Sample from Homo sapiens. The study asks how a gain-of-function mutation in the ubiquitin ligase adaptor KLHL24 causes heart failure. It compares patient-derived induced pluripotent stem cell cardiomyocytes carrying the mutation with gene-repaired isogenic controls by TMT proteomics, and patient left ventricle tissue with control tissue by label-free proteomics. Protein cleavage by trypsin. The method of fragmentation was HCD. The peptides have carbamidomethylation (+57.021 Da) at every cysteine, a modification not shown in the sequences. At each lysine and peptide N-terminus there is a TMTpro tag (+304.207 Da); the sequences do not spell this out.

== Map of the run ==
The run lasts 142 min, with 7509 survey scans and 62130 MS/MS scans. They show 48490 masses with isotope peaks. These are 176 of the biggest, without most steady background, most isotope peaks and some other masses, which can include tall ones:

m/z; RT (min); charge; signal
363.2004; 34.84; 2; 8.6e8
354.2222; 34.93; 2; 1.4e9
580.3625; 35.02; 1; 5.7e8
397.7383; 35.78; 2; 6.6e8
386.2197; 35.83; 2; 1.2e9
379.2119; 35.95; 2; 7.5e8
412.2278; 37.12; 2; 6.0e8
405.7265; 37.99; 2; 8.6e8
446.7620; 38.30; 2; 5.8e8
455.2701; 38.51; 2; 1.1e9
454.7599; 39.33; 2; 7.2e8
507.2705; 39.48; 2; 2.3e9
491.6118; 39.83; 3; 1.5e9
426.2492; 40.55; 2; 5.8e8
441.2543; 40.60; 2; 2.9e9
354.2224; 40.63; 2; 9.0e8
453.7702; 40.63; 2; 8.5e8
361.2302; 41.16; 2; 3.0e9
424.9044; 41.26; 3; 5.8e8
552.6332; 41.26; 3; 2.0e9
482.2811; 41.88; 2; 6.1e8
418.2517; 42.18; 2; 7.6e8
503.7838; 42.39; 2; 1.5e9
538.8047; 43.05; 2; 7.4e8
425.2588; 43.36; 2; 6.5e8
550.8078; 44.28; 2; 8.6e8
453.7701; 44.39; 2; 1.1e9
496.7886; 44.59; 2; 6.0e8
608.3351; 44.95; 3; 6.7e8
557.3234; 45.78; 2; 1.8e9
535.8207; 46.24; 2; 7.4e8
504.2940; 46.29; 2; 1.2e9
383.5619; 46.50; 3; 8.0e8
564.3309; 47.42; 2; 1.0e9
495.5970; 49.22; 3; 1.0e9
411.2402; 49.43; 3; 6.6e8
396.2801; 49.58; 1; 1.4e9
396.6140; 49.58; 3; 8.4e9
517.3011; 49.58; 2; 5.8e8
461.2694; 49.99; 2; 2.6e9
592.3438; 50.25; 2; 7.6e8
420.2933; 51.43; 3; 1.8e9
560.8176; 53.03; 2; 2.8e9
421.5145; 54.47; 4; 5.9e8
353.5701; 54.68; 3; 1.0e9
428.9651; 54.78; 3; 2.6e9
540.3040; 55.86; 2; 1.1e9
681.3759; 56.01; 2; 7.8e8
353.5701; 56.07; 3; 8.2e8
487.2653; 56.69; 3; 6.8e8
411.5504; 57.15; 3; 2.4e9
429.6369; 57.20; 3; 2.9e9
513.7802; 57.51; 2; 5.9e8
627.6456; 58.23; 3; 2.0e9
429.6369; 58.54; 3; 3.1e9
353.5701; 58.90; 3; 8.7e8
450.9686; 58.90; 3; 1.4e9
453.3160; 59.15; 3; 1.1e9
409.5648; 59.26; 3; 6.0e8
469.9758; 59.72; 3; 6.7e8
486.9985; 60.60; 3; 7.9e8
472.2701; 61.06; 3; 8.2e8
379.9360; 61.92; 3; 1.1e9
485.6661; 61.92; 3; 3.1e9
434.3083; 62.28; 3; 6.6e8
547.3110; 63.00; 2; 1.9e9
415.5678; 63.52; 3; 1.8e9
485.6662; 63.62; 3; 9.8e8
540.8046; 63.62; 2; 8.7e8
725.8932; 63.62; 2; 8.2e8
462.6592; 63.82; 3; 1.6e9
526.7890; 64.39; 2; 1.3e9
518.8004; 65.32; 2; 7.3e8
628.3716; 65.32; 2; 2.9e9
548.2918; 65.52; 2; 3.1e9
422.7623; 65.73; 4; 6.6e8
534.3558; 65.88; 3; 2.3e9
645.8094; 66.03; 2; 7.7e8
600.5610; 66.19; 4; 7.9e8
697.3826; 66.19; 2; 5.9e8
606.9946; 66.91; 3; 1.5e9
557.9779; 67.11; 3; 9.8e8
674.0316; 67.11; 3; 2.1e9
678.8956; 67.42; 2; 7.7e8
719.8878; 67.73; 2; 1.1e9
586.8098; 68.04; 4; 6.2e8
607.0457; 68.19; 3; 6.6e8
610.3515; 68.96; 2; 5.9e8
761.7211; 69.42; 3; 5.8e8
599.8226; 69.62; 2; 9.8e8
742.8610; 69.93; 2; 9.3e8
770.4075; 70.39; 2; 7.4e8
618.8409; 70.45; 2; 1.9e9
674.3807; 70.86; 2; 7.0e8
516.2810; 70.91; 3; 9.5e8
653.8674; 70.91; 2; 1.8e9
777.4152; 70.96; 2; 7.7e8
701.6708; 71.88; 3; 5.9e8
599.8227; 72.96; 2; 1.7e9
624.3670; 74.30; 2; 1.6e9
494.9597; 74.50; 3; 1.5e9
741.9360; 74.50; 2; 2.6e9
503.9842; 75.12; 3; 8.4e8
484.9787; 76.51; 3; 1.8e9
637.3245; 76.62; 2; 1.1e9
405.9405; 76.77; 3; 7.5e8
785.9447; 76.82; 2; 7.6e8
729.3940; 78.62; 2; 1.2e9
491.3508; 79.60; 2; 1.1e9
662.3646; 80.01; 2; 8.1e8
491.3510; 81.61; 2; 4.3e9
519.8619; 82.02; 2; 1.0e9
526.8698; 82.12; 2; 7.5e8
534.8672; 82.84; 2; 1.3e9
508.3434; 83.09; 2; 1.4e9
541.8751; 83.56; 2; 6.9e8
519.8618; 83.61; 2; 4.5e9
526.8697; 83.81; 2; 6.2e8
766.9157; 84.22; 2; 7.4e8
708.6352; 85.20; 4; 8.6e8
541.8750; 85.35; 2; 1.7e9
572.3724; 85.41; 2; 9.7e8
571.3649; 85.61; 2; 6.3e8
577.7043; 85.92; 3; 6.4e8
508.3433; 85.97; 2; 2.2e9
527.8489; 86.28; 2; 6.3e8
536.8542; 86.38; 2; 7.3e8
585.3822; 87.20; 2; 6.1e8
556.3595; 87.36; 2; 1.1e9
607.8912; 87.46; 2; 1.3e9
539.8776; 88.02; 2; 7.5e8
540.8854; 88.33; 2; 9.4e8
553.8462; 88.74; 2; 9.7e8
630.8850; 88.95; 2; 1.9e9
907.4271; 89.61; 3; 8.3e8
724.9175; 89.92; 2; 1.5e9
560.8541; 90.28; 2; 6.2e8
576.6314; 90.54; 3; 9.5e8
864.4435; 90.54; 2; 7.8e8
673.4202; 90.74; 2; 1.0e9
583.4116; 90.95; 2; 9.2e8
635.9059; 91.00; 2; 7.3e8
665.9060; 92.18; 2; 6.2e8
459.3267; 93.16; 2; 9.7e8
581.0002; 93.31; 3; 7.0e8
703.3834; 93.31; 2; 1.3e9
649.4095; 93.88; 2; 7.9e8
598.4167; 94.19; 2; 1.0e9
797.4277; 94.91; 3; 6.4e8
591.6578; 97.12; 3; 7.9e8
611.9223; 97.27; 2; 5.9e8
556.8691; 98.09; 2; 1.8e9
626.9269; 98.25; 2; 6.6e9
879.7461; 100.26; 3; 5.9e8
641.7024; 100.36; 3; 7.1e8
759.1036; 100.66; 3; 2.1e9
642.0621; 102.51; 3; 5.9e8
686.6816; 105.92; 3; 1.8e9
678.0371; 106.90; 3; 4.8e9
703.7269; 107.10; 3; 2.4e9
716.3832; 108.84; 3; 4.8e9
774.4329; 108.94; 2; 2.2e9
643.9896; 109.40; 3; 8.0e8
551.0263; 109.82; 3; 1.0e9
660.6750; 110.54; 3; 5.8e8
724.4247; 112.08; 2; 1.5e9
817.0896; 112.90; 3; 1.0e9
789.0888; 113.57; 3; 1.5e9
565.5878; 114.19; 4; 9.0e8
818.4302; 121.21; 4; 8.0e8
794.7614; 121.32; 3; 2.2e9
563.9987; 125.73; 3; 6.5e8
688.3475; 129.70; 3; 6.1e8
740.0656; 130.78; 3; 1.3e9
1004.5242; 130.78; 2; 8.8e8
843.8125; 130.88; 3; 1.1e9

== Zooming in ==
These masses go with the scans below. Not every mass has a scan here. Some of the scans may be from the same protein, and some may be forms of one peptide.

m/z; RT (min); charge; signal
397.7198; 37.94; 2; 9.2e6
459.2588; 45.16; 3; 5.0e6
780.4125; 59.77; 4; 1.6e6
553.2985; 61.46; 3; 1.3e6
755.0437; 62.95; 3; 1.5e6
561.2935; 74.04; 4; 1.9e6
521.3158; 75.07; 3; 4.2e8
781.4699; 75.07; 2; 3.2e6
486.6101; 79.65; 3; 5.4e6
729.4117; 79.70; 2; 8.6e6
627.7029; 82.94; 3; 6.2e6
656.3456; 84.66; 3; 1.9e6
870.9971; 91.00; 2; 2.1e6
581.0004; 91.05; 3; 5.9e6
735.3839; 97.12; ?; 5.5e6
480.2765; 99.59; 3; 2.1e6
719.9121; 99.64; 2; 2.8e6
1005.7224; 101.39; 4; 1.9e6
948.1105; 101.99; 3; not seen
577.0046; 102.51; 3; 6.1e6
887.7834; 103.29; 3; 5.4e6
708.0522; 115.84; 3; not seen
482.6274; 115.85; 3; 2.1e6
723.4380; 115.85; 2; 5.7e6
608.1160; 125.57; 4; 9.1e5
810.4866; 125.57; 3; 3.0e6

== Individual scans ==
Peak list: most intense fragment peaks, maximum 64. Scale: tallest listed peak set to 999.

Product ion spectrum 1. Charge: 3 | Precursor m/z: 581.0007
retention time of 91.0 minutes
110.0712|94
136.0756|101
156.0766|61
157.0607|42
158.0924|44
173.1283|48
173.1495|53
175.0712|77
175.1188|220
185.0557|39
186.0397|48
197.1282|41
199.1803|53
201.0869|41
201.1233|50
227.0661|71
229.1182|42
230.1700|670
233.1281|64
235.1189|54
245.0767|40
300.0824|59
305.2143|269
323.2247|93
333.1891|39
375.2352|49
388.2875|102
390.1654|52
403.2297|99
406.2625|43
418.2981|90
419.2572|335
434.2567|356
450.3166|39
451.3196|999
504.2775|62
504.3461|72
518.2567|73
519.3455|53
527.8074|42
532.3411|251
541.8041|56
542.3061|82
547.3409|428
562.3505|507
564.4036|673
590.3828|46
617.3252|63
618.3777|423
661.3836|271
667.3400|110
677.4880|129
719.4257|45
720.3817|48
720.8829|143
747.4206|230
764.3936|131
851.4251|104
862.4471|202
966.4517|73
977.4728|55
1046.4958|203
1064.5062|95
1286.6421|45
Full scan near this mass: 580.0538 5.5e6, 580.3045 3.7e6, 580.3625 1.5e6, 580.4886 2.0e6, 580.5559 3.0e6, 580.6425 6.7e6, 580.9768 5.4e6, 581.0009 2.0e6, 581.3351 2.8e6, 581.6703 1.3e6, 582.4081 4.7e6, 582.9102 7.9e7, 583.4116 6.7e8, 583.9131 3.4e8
Possible peptides: {"ELAEDDSILK": 0.99}
From: ATP synthase F(0) complex subunit e, mitochondrial (ATP5ME, P56385)
Annotated peaks: y1 (451.32) | y2 (564.40) | b2 (547.34) | b3 (618.38) | b1 (434.26) | tag ion (305.21) | b4 (747.42) | b7-18 (1046.50) | b5 (862.45) | y3 (677.49) | b7 (1064.51) | internal ED-18 (227.07) | b6 (977.47) | a2 (519.35) | internal SI (201.12) | internal SI-28 (173.13) | a3 (590.38) | a4 (719.43) | a1 (406.26) | internal AE (201.09) | internal ED (245.08)
Another precursor seems to contribute: NIEIDSPYEISR (3+), giving y1 (175.12) | y3 (375.24) | y4 (504.28) | b2 (532.34) | b3 (661.38) | y5 (667.34) | y6 (764.39) | y7 (851.43) | y8 (966.45)

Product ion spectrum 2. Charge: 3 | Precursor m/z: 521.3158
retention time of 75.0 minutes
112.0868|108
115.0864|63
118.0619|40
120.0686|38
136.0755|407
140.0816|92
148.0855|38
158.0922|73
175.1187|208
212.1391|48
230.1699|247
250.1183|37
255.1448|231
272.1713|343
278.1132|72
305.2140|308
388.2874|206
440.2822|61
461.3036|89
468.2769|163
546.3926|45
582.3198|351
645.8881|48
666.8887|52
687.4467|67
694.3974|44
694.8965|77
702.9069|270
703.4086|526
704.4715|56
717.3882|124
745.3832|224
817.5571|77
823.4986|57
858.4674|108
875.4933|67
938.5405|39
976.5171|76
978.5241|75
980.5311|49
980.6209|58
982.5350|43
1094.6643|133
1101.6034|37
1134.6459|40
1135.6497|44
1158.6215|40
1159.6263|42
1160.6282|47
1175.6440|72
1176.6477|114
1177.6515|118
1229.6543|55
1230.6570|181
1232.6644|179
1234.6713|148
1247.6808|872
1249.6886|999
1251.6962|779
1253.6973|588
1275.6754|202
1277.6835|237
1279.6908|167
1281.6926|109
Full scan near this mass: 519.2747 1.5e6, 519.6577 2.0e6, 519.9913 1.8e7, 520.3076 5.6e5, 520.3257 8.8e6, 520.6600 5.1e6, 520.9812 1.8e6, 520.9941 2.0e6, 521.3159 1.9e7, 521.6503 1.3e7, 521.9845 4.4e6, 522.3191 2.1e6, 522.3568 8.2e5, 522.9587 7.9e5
Possible peptides: {"YNYLKPR": 0.99}
From: ATP synthase F(0) complex subunit e, mitochondrial (ATP5ME, P56385)
Annotated peaks: imm(Y) (136.08) | b2 (582.32) | y2 (272.17) | tag ion (305.21) | y2-17 (255.14) | b3 (745.38) | y1 (175.12) | b1 (468.28) | y6 (1094.66) | a3 (717.39) | imm(R-17) (112.09) | b4 (858.47) | y4 (817.56) | y1-17 (158.09) | y3-17 (687.45) | a1 (440.28) | y5 (980.62) | internal NYLK (823.50) | y3 (704.47) | b5(2+) (645.89)

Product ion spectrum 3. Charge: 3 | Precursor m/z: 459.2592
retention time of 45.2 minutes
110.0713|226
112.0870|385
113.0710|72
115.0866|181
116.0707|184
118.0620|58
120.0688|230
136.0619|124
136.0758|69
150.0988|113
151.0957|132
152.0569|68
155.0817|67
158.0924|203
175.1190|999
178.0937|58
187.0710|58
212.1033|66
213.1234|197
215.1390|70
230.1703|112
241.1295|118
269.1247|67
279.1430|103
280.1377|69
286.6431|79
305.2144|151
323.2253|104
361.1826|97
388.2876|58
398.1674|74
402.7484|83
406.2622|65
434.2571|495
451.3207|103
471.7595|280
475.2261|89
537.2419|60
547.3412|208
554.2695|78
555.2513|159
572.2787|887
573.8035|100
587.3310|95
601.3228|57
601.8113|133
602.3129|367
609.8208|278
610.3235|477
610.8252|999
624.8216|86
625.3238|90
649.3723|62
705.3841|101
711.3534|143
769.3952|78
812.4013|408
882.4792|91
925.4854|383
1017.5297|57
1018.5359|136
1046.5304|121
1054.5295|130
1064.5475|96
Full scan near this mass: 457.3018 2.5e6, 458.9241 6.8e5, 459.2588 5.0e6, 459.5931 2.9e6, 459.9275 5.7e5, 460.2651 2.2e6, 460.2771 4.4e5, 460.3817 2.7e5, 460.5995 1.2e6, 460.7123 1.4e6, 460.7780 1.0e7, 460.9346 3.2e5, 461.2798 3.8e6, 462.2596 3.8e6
Possible peptides: {"EITRPNGER": 0.99}
From: Zinc finger MYM-type protein 3 (ZMYM3, Q14202)
Annotated peaks: y1 (175.12) | y5 (572.28) | b1 (434.26) | y7-17 (812.40) | imm(R-17) (112.09) | y8-17 (925.49) | y8(2+) (471.76) | b2 (547.34) | y1-17 (158.09) | y5-17 (555.25) | tag ion (305.21) | y6-17 (711.35) | y3 (361.18) | y4 (475.23) | b4(2+) (402.75) | y5(2+) (286.64) | y5-18 (554.27) | internal PNGE (398.17) | internal IT (215.14) | internal PNG (269.12) | internal PN (212.10) | a1 (406.26) | internal GE (187.07) | b8(2+) (601.32)

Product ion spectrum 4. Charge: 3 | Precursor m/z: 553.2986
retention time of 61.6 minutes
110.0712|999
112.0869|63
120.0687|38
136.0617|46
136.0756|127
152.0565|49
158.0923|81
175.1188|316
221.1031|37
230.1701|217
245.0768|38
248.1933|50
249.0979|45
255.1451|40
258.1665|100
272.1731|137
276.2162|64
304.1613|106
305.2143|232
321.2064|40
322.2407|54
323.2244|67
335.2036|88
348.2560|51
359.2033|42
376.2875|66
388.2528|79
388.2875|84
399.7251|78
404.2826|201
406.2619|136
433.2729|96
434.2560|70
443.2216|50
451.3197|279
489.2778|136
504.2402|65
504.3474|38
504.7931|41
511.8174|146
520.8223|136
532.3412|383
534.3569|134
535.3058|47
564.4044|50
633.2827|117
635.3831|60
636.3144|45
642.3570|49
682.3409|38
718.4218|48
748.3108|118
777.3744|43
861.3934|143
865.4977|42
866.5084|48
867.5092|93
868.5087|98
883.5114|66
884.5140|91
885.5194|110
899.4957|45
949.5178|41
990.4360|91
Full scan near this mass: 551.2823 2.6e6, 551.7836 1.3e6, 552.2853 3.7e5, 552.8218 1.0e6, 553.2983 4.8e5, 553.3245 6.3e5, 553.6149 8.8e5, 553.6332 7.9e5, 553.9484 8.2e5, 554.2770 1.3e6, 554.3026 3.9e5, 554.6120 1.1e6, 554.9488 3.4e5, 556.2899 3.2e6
Possible peptides: {"THSEGSLLQEPR": 0.90}
From: Regulator of G-protein signaling 3 (RGS3, P49796)
Annotated peaks: imm(H) (110.07) | y1 (175.12) | tag ion (305.21) | y2 (272.17) | b1 (406.26) | y1-17 (158.09) | imm(R-17) (112.09) | b6-18(2+) (443.22) | y5 (642.36) | y8 (899.50) | y2-17 (255.15)
Another precursor seems to contribute: VQHELDEAEER (3+), giving y2 (304.16) | y4 (504.24) | b2 (532.34) | y5 (633.28) | y6 (748.31) | y7 (861.39) | y8 (990.44)

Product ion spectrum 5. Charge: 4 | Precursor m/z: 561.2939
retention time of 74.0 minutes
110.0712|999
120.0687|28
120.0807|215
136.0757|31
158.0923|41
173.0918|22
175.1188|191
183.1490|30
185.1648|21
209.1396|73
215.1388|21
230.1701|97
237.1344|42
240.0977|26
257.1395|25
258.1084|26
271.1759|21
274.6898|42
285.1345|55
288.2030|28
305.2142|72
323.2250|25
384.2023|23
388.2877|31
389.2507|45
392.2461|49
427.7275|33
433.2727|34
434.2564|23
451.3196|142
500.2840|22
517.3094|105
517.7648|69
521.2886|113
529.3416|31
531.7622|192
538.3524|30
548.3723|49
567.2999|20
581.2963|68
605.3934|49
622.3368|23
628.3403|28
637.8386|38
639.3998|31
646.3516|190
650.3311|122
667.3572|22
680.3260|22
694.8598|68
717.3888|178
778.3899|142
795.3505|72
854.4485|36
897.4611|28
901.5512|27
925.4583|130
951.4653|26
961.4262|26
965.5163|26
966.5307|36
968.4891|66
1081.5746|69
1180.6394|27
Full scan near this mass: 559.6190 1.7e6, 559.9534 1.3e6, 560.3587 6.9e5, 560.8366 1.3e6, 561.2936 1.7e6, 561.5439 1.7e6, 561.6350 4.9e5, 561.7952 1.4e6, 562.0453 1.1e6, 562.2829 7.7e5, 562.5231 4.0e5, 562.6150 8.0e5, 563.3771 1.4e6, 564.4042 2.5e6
Possible peptides: {"SEEQFHVINHAEQTLR": 0.99}
From: Kelch-like protein 4 (KLHL4, Q9C0H6)
Annotated peaks: imm(H) (110.07) | imm(F) (120.08) | b6(2+) (531.76) | y1 (175.12) | y5 (646.35) | y6 (717.39) | b4 (778.39) | b5 (925.46) | b3 (650.33) | b2 (521.29) | y4 (517.31) | internal HV-28 (209.14) | tag ion (305.21) | y9 (1081.57) | b7(2+) (581.30) | b9(2+) (694.86) | y8 (968.49) | internal FH (285.13) | b1 (392.25) | y3 (389.25) | internal HV (237.13) | y1-17 (158.09) | b8(2+) (637.84) | y7 (854.45) | y7(2+) (427.73) | y5-18 (628.34) | a5 (897.46) | y2 (288.20) | y10 (1180.64) | internal EQ (258.11) | internal EQ-18 (240.10) | y8-17 (951.47) | internal FH-28 (257.14) | a3 (622.34) | internal FHV (384.20) | y4-17 (500.28) | internal TL (215.14) | y2-17 (271.18)

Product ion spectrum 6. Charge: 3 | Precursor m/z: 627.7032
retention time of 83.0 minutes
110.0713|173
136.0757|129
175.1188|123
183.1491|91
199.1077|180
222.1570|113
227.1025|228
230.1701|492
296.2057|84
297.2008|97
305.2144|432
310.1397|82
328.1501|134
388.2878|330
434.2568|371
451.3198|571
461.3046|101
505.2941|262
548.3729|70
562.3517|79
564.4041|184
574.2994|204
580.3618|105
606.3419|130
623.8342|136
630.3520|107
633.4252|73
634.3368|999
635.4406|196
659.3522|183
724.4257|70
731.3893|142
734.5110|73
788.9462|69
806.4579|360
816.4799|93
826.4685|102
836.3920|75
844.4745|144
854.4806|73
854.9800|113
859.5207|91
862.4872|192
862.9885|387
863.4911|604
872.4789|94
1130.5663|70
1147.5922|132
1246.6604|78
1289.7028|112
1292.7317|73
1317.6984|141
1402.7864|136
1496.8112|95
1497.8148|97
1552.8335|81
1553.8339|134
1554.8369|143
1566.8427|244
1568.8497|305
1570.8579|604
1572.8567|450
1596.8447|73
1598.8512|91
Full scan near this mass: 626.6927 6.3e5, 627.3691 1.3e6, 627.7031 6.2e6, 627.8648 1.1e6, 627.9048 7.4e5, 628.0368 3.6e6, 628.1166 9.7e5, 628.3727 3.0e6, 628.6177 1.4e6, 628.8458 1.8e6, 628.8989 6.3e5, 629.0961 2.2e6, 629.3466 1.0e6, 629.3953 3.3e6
Possible peptides: {"EGRLEEEVALK": 0.99}
From: Serine/threonine-protein phosphatase 2B catalytic subunit gamma isoform (PPP3CC, P48454)
Annotated peaks: y1 (451.32) | tag ion (305.21) | b1 (434.26) | b7(2+) (574.30) | y3 (635.44) | y2 (564.40) | b9(2+) (659.35) | b9 (1317.70) | b8(2+) (623.83) | b7 (1147.59) | a9 (1289.70) | b3-17 (630.35) | b5-17 (872.48) | b8 (1246.66) | y4 (734.51) | y10(2+) (724.43) | b7-17 (1130.57)
Another precursor seems to contribute: EAEPIPETVKPEEK (4+), giving b2 (505.29) | y2 (580.36) | b3 (634.34) | b4 (731.39) | y4 (806.46) | b5 (844.47)

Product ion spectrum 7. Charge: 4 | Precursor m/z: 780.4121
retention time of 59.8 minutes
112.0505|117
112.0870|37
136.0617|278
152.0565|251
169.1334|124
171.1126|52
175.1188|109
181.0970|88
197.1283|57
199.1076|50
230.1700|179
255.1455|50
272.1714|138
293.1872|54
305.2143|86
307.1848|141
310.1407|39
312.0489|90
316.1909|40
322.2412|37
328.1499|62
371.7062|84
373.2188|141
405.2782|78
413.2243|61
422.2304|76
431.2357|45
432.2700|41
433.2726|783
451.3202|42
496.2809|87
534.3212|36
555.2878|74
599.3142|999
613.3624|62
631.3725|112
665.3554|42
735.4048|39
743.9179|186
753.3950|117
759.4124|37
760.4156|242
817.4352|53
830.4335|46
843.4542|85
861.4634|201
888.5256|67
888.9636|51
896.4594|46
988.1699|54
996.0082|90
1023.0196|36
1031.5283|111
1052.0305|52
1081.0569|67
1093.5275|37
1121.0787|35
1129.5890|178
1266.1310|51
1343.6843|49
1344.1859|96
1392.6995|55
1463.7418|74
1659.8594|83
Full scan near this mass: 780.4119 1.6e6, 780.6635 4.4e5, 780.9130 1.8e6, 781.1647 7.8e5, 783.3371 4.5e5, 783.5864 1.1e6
Possible peptides: {"QPTETPVASQSSDKPSRDPETPR": 0.99}
From: Cell division cycle-associated protein 3 (CDCA3, Q99618)
Annotated peaks: y5 (599.31) | b1 (433.27) | b4 (760.42) | b5 (861.46) | y10(2+) (743.92) | y18(2+) (1129.59) | y3 (373.22) | y2 (272.17) | internal PV-28 (169.13) | y18(3+) (753.40) | b3 (631.37) | y16(2+) (1031.53) | y1 (175.12) | y22(2+) 13C (1344.19) | y15(2+) (996.01) | internal PT-18 (181.10) | y10(3+) (496.28) | tag ion (305.21) | b5-18 (843.45) | a1 (405.28) | b22-18(2+) (1463.74) | y17(2+) (1081.06) | b3-18 (613.36) | internal PTE (328.15) | internal PV (197.13) | internal VA (171.11) | internal PT (199.11) | y2-17 (255.15) | y22(2+) (1343.68) | internal PTE-18 (310.14) | y10-17(2+) (735.40) | imm(R-17) (112.09) | y16-17(2+) (1023.02) | y18-17(2+) (1121.08)

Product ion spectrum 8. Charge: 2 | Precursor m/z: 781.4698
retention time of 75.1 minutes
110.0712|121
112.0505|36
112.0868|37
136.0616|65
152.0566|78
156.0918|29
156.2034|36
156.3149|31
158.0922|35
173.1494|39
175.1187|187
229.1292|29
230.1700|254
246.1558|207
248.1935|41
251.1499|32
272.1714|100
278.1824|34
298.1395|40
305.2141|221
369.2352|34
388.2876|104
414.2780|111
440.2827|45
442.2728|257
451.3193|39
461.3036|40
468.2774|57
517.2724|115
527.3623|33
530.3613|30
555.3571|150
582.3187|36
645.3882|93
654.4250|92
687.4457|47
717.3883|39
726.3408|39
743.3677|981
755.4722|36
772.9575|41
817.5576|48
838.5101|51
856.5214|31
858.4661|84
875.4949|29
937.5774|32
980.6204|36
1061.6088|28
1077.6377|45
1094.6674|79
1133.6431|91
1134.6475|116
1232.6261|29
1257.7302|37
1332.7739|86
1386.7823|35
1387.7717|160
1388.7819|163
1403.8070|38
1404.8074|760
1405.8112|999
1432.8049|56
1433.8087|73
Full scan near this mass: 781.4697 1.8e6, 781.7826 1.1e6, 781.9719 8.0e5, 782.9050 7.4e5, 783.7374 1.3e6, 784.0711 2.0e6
Same neutral mass as scan 2, in a different charge state and at about the same time. Shared peaks include scan 2's b1, b2, b4, y1, y2, y4, y5 and y6.
Possible peptides: {"YNYLKPR": 0.90}
From: ATP synthase F(0) complex subunit e, mitochondrial (ATP5ME, P56385)
Annotated peaks: tag ion (305.21) | y1 (175.12) | y2 (272.17) | b4 (858.47) | y6 (1094.67) | b1 (468.28) | y4 (817.56) | y3-17 (687.45) | a1 (440.28) | y6-17 (1077.64) | parent-17(2+) (772.96) | a3 (717.39) | imm(R-17) (112.09) | b2 (582.32) | y5 (980.62) | y1-17 (158.09)

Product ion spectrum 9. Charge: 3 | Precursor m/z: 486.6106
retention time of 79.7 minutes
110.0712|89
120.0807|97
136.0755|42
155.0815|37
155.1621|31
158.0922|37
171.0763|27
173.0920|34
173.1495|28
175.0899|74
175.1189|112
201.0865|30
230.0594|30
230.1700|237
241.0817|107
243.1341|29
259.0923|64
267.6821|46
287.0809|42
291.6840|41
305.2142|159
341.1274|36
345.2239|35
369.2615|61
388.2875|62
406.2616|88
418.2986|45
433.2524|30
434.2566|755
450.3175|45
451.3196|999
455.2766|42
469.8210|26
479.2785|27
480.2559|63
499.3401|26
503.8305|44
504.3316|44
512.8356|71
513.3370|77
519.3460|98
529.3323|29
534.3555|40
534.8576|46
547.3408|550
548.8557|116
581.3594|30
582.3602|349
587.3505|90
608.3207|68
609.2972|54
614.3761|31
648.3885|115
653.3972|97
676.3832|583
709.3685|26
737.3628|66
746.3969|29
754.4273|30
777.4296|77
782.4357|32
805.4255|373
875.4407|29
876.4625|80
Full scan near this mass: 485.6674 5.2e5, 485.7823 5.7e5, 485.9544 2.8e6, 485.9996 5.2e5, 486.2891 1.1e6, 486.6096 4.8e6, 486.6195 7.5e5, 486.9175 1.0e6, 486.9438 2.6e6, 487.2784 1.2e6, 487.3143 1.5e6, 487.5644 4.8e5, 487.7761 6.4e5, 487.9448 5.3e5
Possible peptides: {"EIEEAMK": 0.99}
From: Serine/arginine-rich splicing factor 11 (SRSF11, Q05519)
Annotated peaks: y1 (451.32) | b1 (434.26) | b3 (676.38) | b2 (547.34) | b4 (805.43) | y2 (582.36) | tag ion (305.21) | a3 (648.39) | internal EE-18 (241.08) | a2 (519.35) | y3 (653.40) | a1 (406.26) | b5 (876.46) | a4 (777.43) | internal EE (259.09) | y2(2+) (291.68) | internal EA-28 (173.09) | y4 (782.44) | internal EA (201.09) | b2-18 (529.33) | internal IE (243.13)
Another precursor seems to contribute: SSEEIESAFR (3+), giving y1 (175.12) | b2 (479.28) | y4 (480.26) | b3 (608.32) | y5 (609.30) | b4 (737.36)

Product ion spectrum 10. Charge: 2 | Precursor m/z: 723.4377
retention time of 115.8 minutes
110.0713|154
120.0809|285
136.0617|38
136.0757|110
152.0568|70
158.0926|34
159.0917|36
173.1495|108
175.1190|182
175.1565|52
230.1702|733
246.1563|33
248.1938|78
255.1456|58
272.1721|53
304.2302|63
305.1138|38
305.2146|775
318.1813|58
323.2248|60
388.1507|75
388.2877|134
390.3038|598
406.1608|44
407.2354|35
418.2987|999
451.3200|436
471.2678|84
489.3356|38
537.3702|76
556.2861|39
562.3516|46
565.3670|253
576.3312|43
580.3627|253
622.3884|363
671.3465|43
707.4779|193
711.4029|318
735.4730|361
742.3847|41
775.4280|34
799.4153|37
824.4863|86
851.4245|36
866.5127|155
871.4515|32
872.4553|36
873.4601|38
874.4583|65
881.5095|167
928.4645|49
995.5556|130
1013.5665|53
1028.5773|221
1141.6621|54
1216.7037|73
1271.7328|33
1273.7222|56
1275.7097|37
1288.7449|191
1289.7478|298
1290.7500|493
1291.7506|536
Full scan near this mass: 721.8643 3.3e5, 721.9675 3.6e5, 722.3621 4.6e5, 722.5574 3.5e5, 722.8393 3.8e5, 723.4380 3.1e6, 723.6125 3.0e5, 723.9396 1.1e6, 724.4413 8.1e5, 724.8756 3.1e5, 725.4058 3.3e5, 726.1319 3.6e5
Possible peptides: {"IFGLMEK": 0.99}
From: Regulator of G-protein signaling 3 (RGS3, P49796)
Annotated peaks: b1 (418.30) | tag ion (305.21) | a1 (390.30) | y1 (451.32) | b3 (622.39) | b4 (735.47) | y3 (711.40) | imm(F) (120.08) | b2 (565.37) | y2 (580.36) | y6 (1028.58) | a4 (707.48) | y5 (881.51) | b5 (866.51) | b6 (995.56) | y4 (824.49) | a2 (537.37) | internal FGL (318.18) | y2-18 (562.35)

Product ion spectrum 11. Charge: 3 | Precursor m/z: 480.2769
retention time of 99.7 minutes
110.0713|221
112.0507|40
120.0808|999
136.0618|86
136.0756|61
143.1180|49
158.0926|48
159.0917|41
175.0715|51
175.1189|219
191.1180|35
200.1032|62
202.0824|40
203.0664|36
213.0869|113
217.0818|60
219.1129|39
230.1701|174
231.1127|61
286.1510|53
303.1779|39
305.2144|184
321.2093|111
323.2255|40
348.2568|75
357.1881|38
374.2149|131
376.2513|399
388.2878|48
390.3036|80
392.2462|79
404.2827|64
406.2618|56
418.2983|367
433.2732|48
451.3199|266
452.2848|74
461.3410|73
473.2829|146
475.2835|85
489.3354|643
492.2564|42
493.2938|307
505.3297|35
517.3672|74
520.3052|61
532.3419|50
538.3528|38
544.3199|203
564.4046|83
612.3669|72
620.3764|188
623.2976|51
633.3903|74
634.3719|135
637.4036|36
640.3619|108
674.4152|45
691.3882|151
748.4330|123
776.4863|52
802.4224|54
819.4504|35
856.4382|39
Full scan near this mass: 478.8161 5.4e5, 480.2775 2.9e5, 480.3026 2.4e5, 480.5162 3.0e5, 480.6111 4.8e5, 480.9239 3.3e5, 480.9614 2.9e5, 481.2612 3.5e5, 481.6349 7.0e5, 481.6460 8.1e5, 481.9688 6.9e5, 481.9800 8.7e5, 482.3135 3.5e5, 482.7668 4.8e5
Possible peptides: {"ALMQFAVAQR": 0.99}
From: E3 ubiquitin-protein ligase UBR1 (UBR1, Q8IWV7)
Annotated peaks: imm(F) (120.08) | b2 (489.34) | b1 (376.25) | y1 (175.12) | y5 (544.32) | b3 (620.38) | tag ion (305.21) | y6 (691.39) | y4 (473.28) | y3 (374.21) | b4 (748.43) | a1 (348.26) | a2 (461.34) | internal AQ (200.10) | y7-17 (802.42) | y2-17 (286.15) | y1-17 (158.09) | y2 (303.18) | internal FA (219.11) | y3-17 (357.19) | internal FA-28 (191.12) | y7 (819.45)

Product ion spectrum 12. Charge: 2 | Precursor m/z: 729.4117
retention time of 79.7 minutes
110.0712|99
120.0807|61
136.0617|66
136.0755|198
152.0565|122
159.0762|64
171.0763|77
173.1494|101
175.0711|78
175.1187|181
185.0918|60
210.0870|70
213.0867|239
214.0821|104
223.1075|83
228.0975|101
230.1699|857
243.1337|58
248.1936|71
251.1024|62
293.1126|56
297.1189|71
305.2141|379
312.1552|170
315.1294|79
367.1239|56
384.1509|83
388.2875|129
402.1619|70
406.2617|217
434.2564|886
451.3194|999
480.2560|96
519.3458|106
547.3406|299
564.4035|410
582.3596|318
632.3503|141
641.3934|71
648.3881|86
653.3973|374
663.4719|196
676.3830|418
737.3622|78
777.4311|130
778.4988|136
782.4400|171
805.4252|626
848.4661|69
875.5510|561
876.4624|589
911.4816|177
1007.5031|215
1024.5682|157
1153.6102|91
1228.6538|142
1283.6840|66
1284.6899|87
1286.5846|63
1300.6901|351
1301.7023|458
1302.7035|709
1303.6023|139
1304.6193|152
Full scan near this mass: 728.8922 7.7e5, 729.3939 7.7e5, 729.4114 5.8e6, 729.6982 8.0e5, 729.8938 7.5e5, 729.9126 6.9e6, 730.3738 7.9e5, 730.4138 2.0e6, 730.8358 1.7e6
The same neutral mass as scan 9, at another charge and at about the same time. Shared peaks include that scan's b2, b3, b4, b5, y1, y2, y3 and y4.
Possible peptides: {"EIEEAMK": 0.99}
From: Serine/arginine-rich splicing factor 11 (SRSF11, Q05519)
Annotated peaks: y1 (451.32) | b1 (434.26) | b4 (805.43) | b5 (876.46) | b3 (676.38) | tag ion (305.21) | y3 (653.40) | y2 (582.36) | b2 (547.34) | a1 (406.26) | b6 (1007.50) | y5 (911.48) | y4 (782.44) | y6 (1024.57) | a4 (777.43) | a2 (519.35) | a3 (648.39) | a5 (848.47) | internal IE (243.13)

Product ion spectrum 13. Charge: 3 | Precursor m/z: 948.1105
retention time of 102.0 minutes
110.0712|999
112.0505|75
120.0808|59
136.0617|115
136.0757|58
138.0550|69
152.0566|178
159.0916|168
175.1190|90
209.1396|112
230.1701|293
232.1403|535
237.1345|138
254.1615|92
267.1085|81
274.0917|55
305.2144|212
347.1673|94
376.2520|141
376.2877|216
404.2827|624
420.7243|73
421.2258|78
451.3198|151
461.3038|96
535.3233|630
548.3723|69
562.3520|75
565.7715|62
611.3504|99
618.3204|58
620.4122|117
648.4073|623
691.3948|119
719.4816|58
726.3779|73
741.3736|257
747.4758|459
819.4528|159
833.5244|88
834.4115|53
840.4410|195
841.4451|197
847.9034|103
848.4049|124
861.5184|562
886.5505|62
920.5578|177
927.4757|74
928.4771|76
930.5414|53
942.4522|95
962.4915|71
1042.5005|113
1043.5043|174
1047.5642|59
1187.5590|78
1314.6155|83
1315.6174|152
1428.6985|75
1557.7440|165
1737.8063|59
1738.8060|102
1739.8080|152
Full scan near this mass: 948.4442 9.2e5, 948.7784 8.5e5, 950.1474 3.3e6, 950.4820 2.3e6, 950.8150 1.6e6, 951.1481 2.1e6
Possible peptides: {"GVTEQLDGSTWDFCSEDCK": 0.90}
From: Zinc finger MYM-type protein 3 (ZMYM3, Q14202)
Annotated peaks: tag ion (305.21) | imm(W) (159.09) | b5 (819.45) | y1 (451.32) | b4 (691.39) | y2 (611.35) | b2 (461.30) | y5 (942.45) | b3 (562.35) | y3 (726.38) | b7 (1047.56) | imm(F) (120.08)

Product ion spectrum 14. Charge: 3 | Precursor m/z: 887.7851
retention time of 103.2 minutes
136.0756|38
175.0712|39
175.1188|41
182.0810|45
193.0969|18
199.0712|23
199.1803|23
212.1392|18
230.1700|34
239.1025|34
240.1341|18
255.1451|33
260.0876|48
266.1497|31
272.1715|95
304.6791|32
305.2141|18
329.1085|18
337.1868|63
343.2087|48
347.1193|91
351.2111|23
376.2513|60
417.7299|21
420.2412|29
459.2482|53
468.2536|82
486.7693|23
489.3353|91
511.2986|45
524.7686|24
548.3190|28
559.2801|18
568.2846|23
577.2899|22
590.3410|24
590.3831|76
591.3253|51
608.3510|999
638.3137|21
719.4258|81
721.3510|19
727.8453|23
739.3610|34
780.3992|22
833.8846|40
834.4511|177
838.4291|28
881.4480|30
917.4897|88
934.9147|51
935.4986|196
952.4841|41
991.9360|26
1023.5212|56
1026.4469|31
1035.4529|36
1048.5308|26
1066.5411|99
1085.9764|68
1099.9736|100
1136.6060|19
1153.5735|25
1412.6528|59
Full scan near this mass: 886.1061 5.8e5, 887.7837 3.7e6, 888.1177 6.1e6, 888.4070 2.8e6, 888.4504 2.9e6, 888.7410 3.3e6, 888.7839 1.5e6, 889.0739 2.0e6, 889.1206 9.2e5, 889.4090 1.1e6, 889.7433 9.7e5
Possible peptides: {"ALTEDTMSSGDLLAATGDPPAAPR": 0.99}
From: Regulator of G-protein signaling 3 (RGS3, P49796)
Annotated peaks: y6 (608.35) | b6 (935.50) | b5 (834.45) | b7 (1066.54) | y2 (272.17) | b2 (489.34) | internal SSGD (347.12) | b6-18 (917.49) | b4 (719.43) | b3 (590.38) | internal PPAA (337.19) | b1 (376.25) | b11 (1412.65) | y11 (1023.52) | y6-17 (591.33) | y3 (343.21) | internal SGD (260.09) | y5 (511.30) | y10 (952.48) | y1 (175.12) | internal SS (175.07) | y2-17 (255.15) | y6(2+) (304.68) | internal PPA (266.15) | y9 (881.45) | b7-18 (1048.53) | b8 (1153.57) | y8 (780.40) | y12 (1136.61) | tag ion (305.21) | internal PAA (240.13)

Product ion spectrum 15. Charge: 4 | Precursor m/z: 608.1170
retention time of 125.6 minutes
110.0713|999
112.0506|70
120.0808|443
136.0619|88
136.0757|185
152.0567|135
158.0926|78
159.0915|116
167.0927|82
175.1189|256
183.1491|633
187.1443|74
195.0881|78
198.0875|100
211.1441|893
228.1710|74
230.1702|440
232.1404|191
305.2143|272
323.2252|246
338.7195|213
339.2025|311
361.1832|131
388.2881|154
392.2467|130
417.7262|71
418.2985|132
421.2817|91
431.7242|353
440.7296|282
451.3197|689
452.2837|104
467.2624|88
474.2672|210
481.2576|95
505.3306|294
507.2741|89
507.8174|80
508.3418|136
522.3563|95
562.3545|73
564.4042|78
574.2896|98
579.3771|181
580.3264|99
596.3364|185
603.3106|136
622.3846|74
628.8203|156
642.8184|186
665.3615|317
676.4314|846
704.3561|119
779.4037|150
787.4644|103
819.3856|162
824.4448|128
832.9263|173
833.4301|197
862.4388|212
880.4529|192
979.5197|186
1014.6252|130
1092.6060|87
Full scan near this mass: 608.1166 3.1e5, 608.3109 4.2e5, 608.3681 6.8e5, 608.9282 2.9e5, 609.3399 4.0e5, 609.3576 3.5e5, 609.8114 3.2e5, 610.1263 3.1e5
Possible peptides: {"SLCNTVIPIIPLQPQK": 0.99}
From: E3 ubiquitin-protein ligase UBR1 (UBR1, Q8IWV7)
Annotated peaks: y3 (676.43) | y1 (451.32) | b3 (665.36) | internal PLQ (339.20) | b2 (505.33) | tag ion (305.21) | y3(2+) (338.72) | b5-18 (862.44) | b5 (880.45) | b6 (979.52) | y2 (579.38) | b4 (779.40) | b1 (392.25) | y6 (1014.63) | internal IPLQ (452.28) | y4-17 (787.46) | internal PIIP (421.28) | internal LQPQ (467.26) | b7 (1092.61) | y6(2+) (507.82) | y2-17 (562.35)

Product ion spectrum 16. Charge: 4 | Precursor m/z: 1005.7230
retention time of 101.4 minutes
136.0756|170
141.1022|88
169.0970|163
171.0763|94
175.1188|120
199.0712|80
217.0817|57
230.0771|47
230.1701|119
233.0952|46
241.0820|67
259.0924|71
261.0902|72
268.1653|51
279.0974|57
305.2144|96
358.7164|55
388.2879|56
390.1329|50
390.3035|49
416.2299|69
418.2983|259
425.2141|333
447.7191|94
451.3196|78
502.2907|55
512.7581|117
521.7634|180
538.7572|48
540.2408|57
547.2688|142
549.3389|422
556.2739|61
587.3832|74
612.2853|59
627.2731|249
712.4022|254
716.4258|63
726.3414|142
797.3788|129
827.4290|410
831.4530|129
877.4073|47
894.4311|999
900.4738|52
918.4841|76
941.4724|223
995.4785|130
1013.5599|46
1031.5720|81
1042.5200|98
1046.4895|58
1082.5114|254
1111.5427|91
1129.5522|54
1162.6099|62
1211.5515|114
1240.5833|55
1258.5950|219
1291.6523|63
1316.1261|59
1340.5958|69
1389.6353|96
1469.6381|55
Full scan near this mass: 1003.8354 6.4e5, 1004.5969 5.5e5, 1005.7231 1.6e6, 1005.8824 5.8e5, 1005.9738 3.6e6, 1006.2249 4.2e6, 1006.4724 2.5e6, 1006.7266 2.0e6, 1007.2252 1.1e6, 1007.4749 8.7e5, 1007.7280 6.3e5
Possible peptides: {"LMYDNTSEMPGKEDSIMEEESTPAVSDYSR": 0.99}
From: E3 ubiquitin-protein ligase UBR1 (UBR1, Q8IWV7)
Annotated peaks: y8 (894.43) | b2 (549.34) | b4 (827.43) | y3 (425.21) | b1 (418.30) | y10 (1082.51) | b3 (712.40) | y5 (627.27) | b5 (941.47) | b8 (1258.60) | imm(Y) (136.08) | internal PA (169.10) | y6 (726.34) | y9 (995.48) | y7 (797.38) | internal PGKED (831.45) | y1 (175.12) | y11 (1211.55) | b6 (1042.52) | b9 (1389.64) | tag ion (305.21) | y8(2+) (447.72) | b7-18 (1111.54) | internal PA-28 (141.10) | internal SE-18 (199.07) | internal PGKEDS (918.48) | internal PGK (587.38) | internal EM (261.09) | internal EE (259.09) | y12 (1340.60) | internal EE-18 (241.08) | internal PGKE (716.43) | y21(2+) (1316.13) | internal SE (217.08) | y4 (540.24) | internal YD (279.10) | b8-18 (1240.58) | y13 (1469.64) | b7 (1129.55) | internal PAV (268.17) | internal MEE (390.13) | a1 (390.30) | internal DN (230.08) | y8-17 (877.41) | internal EM-28 (233.10)

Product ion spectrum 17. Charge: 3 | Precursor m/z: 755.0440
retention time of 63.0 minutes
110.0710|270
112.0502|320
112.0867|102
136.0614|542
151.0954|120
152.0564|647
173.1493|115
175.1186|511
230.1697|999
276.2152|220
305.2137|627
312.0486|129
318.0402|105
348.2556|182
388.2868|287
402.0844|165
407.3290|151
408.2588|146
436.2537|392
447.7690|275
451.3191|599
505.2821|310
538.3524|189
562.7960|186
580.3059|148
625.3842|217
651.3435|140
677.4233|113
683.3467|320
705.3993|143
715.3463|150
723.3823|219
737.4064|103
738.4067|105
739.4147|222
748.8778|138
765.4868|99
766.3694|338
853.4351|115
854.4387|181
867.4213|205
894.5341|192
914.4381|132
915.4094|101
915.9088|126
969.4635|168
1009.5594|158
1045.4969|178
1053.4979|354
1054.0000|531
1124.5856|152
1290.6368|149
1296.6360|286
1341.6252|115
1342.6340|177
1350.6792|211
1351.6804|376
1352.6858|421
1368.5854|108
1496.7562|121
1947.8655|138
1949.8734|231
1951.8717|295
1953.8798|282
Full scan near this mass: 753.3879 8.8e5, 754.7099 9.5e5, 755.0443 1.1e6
Possible peptides: {"MSGADTVGDDDEASRK selected as M+1": 0.99}
From: Regulator of G-protein signaling 3 (RGS3, P49796)
Annotated peaks: tag ion (305.21) | y1 (451.32) | b1 (436.25) | b5 (766.37) | y6(2+) (505.28) | y9 (1296.64) | y5(2+) (447.77) | b6 (867.42) | y5 (894.53) | y7(2+) (562.80) | y6 (1009.56) | y7 (1124.59) | b3 (580.31) | a1 (408.26) | b4 (651.34) | y11(2+) (748.88) | y11 (1496.76) | y3-17 (677.42) | b11 (1368.59) | imm(R-17) (112.09) | y4 (765.49)

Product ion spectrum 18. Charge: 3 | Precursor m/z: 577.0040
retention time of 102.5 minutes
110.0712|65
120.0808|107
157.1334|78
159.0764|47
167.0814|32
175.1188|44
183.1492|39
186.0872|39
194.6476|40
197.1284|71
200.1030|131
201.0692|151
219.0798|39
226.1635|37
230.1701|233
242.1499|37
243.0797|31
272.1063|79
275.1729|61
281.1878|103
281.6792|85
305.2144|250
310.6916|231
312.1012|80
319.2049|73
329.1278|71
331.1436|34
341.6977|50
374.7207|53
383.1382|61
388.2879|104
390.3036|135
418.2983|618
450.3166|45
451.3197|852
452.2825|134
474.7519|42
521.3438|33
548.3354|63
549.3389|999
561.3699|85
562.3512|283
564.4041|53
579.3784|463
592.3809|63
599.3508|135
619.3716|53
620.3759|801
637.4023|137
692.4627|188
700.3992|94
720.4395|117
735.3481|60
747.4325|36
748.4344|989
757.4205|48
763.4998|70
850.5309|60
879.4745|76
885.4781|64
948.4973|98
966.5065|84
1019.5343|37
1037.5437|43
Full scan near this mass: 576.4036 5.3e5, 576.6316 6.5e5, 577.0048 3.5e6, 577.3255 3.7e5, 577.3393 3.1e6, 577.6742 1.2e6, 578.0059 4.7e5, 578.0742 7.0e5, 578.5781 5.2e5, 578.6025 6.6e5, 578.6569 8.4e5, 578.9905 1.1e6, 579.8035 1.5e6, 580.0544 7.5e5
Possible peptides: {"IMAQMSALQK": 0.99}
From: E3 ubiquitin-protein ligase UBR1 (UBR1, Q8IWV7)
Annotated peaks: b2 (549.34) | b4 (748.43) | y1 (451.32) | b3 (620.38) | b1 (418.30) | y2 (579.38) | y2-17 (562.35) | tag ion (305.21) | y3 (692.46) | internal MS-18 (201.07) | a1 (390.30) | internal AQ (200.10) | a4 (720.44) | b6-18 (948.50) | y2-17(2+) (281.68) | y2-18 (561.37) | b6 (966.51) | b5 (879.47) | y4 (763.50) | a3 (592.38) | y5 (850.53) | internal SA (159.08) | b7 (1037.54) | internal MS (219.08) | internal LQ (242.15) | b7-18 (1019.53) | y1(2+) (226.16) | internal MAQ (331.14) | a2 (521.34)

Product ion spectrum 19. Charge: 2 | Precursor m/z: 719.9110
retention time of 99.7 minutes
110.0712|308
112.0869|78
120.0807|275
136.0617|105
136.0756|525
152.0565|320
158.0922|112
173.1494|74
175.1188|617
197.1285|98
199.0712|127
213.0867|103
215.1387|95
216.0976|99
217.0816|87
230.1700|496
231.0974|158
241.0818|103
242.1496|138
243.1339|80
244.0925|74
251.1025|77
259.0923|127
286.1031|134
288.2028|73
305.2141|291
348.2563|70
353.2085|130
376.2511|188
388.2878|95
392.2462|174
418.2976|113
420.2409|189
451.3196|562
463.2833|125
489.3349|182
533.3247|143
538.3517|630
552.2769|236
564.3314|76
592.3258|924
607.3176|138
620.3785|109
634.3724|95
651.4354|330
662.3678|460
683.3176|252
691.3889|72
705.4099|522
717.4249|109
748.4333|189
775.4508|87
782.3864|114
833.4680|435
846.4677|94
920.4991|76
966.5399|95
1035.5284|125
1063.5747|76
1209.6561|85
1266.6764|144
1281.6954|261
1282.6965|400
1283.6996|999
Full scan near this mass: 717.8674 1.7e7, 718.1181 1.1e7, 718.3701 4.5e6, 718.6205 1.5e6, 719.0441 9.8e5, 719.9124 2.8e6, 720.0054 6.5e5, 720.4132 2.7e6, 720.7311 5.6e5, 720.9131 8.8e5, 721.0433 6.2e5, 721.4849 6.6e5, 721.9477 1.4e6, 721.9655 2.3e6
Same neutral mass as scan 11, in a different charge state and at about the same time. Shared peaks include scan 11's b1, b2, b3, b4, y1 and y6.
Possible peptides: {"ALMQFAVAQR": 0.90}
From: E3 ubiquitin-protein ligase UBR1 (UBR1, Q8IWV7)
Annotated peaks: y1 (175.12) | tag ion (305.21) | imm(F) (120.08) | b4 (748.43) | b1 (376.25) | b2 (489.33) | y1-17 (158.09) | b3 (620.38) | b6 (966.54) | imm(R-17) (112.09) | y9 (1063.57) | y6 (691.39) | a1 (348.26)

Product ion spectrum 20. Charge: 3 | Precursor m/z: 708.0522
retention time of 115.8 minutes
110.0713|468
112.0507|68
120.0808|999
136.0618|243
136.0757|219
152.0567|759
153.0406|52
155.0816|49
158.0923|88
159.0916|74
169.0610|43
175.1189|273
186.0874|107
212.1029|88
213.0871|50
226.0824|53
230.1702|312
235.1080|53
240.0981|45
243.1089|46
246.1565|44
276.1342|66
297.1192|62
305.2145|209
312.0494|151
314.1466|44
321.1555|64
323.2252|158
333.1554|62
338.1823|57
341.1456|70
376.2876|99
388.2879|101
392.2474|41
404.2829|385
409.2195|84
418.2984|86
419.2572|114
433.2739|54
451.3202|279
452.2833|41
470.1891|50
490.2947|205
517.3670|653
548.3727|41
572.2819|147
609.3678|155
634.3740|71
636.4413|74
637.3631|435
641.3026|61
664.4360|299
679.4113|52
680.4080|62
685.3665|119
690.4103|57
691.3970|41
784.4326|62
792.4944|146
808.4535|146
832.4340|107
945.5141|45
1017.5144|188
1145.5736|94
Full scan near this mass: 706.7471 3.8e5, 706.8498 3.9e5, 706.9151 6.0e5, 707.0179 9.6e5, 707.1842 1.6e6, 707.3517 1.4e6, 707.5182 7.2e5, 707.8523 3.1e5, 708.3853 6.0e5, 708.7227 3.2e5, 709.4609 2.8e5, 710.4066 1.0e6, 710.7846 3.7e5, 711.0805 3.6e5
Possible peptides: {"VLFQNAQGQFLYAYR": 0.99}
From: tRNA endonuclease ANKZF1 (ANKZF1, Q9H8Y5)
Annotated peaks: imm(F) (120.08) | b2 (517.37) | b1 (404.28) | b3 (664.44) | y1 (175.12) | imm(Y) (136.08) | tag ion (305.21) | y8 (1017.51) | y4 (572.28) | b4 (792.49) | y5 (685.37) | y6 (832.43) | internal NA (186.09) | a1 (376.29) | y9 (1145.57) | y1-17 (158.09) | y3 (409.22) | a3 (636.44) | internal FQ (276.13) | y2-17 (321.16) | internal GQF (333.16) | y2 (338.18) | internal YA (235.11) | internal QN (243.11) | internal QNA (314.15)

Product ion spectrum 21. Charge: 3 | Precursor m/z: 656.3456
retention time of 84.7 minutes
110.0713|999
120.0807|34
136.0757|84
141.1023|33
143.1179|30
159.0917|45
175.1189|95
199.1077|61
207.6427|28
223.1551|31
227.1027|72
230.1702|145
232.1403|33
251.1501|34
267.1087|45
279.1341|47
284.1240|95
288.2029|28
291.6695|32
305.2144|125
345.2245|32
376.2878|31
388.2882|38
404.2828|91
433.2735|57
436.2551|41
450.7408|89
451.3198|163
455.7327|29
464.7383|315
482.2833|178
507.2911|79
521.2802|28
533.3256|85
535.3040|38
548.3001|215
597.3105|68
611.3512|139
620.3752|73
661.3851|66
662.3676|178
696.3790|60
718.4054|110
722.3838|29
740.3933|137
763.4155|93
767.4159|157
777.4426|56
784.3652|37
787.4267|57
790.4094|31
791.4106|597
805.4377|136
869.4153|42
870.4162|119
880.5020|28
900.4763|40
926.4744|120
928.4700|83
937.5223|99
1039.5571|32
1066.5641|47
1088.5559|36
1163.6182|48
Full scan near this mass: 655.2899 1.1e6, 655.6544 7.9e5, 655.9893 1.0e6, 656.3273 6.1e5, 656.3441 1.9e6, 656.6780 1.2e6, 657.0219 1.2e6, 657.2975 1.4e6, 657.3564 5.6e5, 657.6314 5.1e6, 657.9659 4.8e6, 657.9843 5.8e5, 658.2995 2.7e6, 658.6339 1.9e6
Possible peptides: {"VEEEHLWECK": 0.99}
From: Zinc finger MYM-type protein 3 (ZMYM3, Q14202)
Annotated peaks: imm(H) (110.07) | b4 (791.41) | b5(2+) (464.74) | b3 (662.37) | y1 (451.32) | y2 (611.35) | y3 (740.39) | tag ion (305.21) | y4 (926.47) | a4 (763.42) | b1 (404.28) | b2 (533.33) | b5 (928.47) | internal EH (267.11) | imm(W) (159.09) | a5 (900.48) | internal HL (251.15) | y5 (1039.56) | a1 (376.29) | internal HL-28 (223.16) | b5-18(2+) (455.73) | y3-18 (722.38) | b6(2+) (521.28)
Another precursor seems to contribute: QDLGSPEGIAVDHLGR (3+), giving y1 (175.12) | y2 (232.14) | y3 (345.22) | y4 (482.28) | b2 (548.30) | y5 (597.31) | b3 (661.39) | y6 (696.38) | b4 (718.41) | y7 (767.42) | b5 (805.44) | y8 (880.50) | y9 (937.52) | y10 (1066.56) | b8 (1088.56) | y11 (1163.62)

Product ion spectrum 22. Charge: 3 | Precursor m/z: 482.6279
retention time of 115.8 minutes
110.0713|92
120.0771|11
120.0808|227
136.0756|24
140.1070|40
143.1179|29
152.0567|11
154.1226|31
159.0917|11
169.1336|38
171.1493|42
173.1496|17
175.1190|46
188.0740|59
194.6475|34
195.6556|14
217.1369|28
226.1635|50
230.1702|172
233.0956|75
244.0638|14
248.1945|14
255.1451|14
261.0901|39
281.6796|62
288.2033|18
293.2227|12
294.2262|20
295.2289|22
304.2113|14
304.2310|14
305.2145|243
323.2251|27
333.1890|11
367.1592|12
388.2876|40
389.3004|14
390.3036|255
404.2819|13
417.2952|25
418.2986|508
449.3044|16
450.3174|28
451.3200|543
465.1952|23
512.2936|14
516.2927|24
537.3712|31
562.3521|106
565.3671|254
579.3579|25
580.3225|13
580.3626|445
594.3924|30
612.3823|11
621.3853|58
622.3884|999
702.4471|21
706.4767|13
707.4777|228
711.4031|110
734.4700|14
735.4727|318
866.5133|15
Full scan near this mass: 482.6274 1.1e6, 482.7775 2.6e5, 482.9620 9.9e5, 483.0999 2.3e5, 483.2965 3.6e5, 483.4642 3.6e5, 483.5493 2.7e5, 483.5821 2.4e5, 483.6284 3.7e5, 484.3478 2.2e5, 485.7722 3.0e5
Same neutral mass as scan 10, at another charge and at about the same time. The peaks in common include scan 10's b1, b2, b3, b4, b5, y1, y2 and y3.
Possible peptides: {"IFGLMEK": 0.99}
From: Regulator of G-protein signaling 3 (RGS3, P49796)
Annotated peaks: b3 (622.39) | y1 (451.32) | b1 (418.30) | y2 (580.36) | b4 (735.47) | a1 (390.30) | b2 (565.37) | tag ion (305.21) | a4 (707.48) | imm(F) (120.08) | y3 (711.40) | y2-18 (562.35) | internal ME-28 (233.10) | y2-18(2+) (281.68) | y1(2+) (226.16) | internal ME (261.09) | a2 (537.37) | a3 (594.39) | b5 (866.51)

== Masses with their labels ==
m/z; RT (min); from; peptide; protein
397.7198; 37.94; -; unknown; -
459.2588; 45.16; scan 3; EITRPNGER; ZMYM3
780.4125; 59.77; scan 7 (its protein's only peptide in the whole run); QPTETPVASQSSDKPSRDPETPR; CDCA3 (rests on one peptide)
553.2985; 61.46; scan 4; THSEGSLLQEPR; RGS3
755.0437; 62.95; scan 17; MSGADTVGDDDEASRK selected as M+1; RGS3
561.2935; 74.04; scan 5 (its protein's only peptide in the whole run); SEEQFHVINHAEQTLR; KLHL4 (rests on one peptide)
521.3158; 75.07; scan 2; YNYLKPR; ATP5ME
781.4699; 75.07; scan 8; YNYLKPR; ATP5ME
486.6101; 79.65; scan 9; EIEEAMK; SRSF11
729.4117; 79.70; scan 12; EIEEAMK; SRSF11
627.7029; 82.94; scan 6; EGRLEEEVALK; PPP3CC
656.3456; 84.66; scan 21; VEEEHLWECK; ZMYM3
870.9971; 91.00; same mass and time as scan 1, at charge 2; ELAEDDSILK; ATP5ME
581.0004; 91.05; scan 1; ELAEDDSILK; ATP5ME
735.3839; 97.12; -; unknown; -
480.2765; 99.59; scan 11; ALMQFAVAQR; UBR1
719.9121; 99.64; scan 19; ALMQFAVAQR; UBR1
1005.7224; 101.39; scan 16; LMYDNTSEMPGKEDSIMEEESTPAVSDYSR; UBR1
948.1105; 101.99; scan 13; GVTEQLDGSTWDFCSEDCK; ZMYM3
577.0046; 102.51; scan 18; IMAQMSALQK; UBR1
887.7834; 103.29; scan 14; ALTEDTMSSGDLLAATGDPPAAPR; RGS3
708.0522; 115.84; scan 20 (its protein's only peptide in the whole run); VLFQNAQGQFLYAYR; ANKZF1 (rests on one peptide)
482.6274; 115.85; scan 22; IFGLMEK; RGS3
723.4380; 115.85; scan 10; IFGLMEK; RGS3
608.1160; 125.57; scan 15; SLCNTVIPIIPLQPQK; UBR1
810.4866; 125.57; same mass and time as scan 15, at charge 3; SLCNTVIPIIPLQPQK; UBR1

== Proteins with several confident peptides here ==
- Scans 1, 2 and 8: 2 peptides of ATP synthase F(0) complex subunit e, mitochondrial (ATP5ME, P56385). These scans cover residues 30-36 and 60-69 of its 69 residues.
- Scans 3, 13 and 21: 3 peptides of Zinc finger MYM-type protein 3 (ZMYM3, Q14202). These scans cover residues 689-707, 1121-1129 and 1189-1198 of its 1370 residues.
- Scans 4, 10, 14, 17 and 22: 4 peptides of Regulator of G-protein signaling 3 (RGS3, P49796). These scans cover residues 828-851, 941-952, 1006-1021 and 1167-1173 of its 1198 residues.
- Scans 11, 15, 16, 18 and 19: 4 peptides of E3 ubiquitin-protein ligase UBR1 (UBR1, Q8IWV7). These scans cover residues 1033-1042, 1050-1079, 1202-1217 and 1357-1366 of its 1749 residues.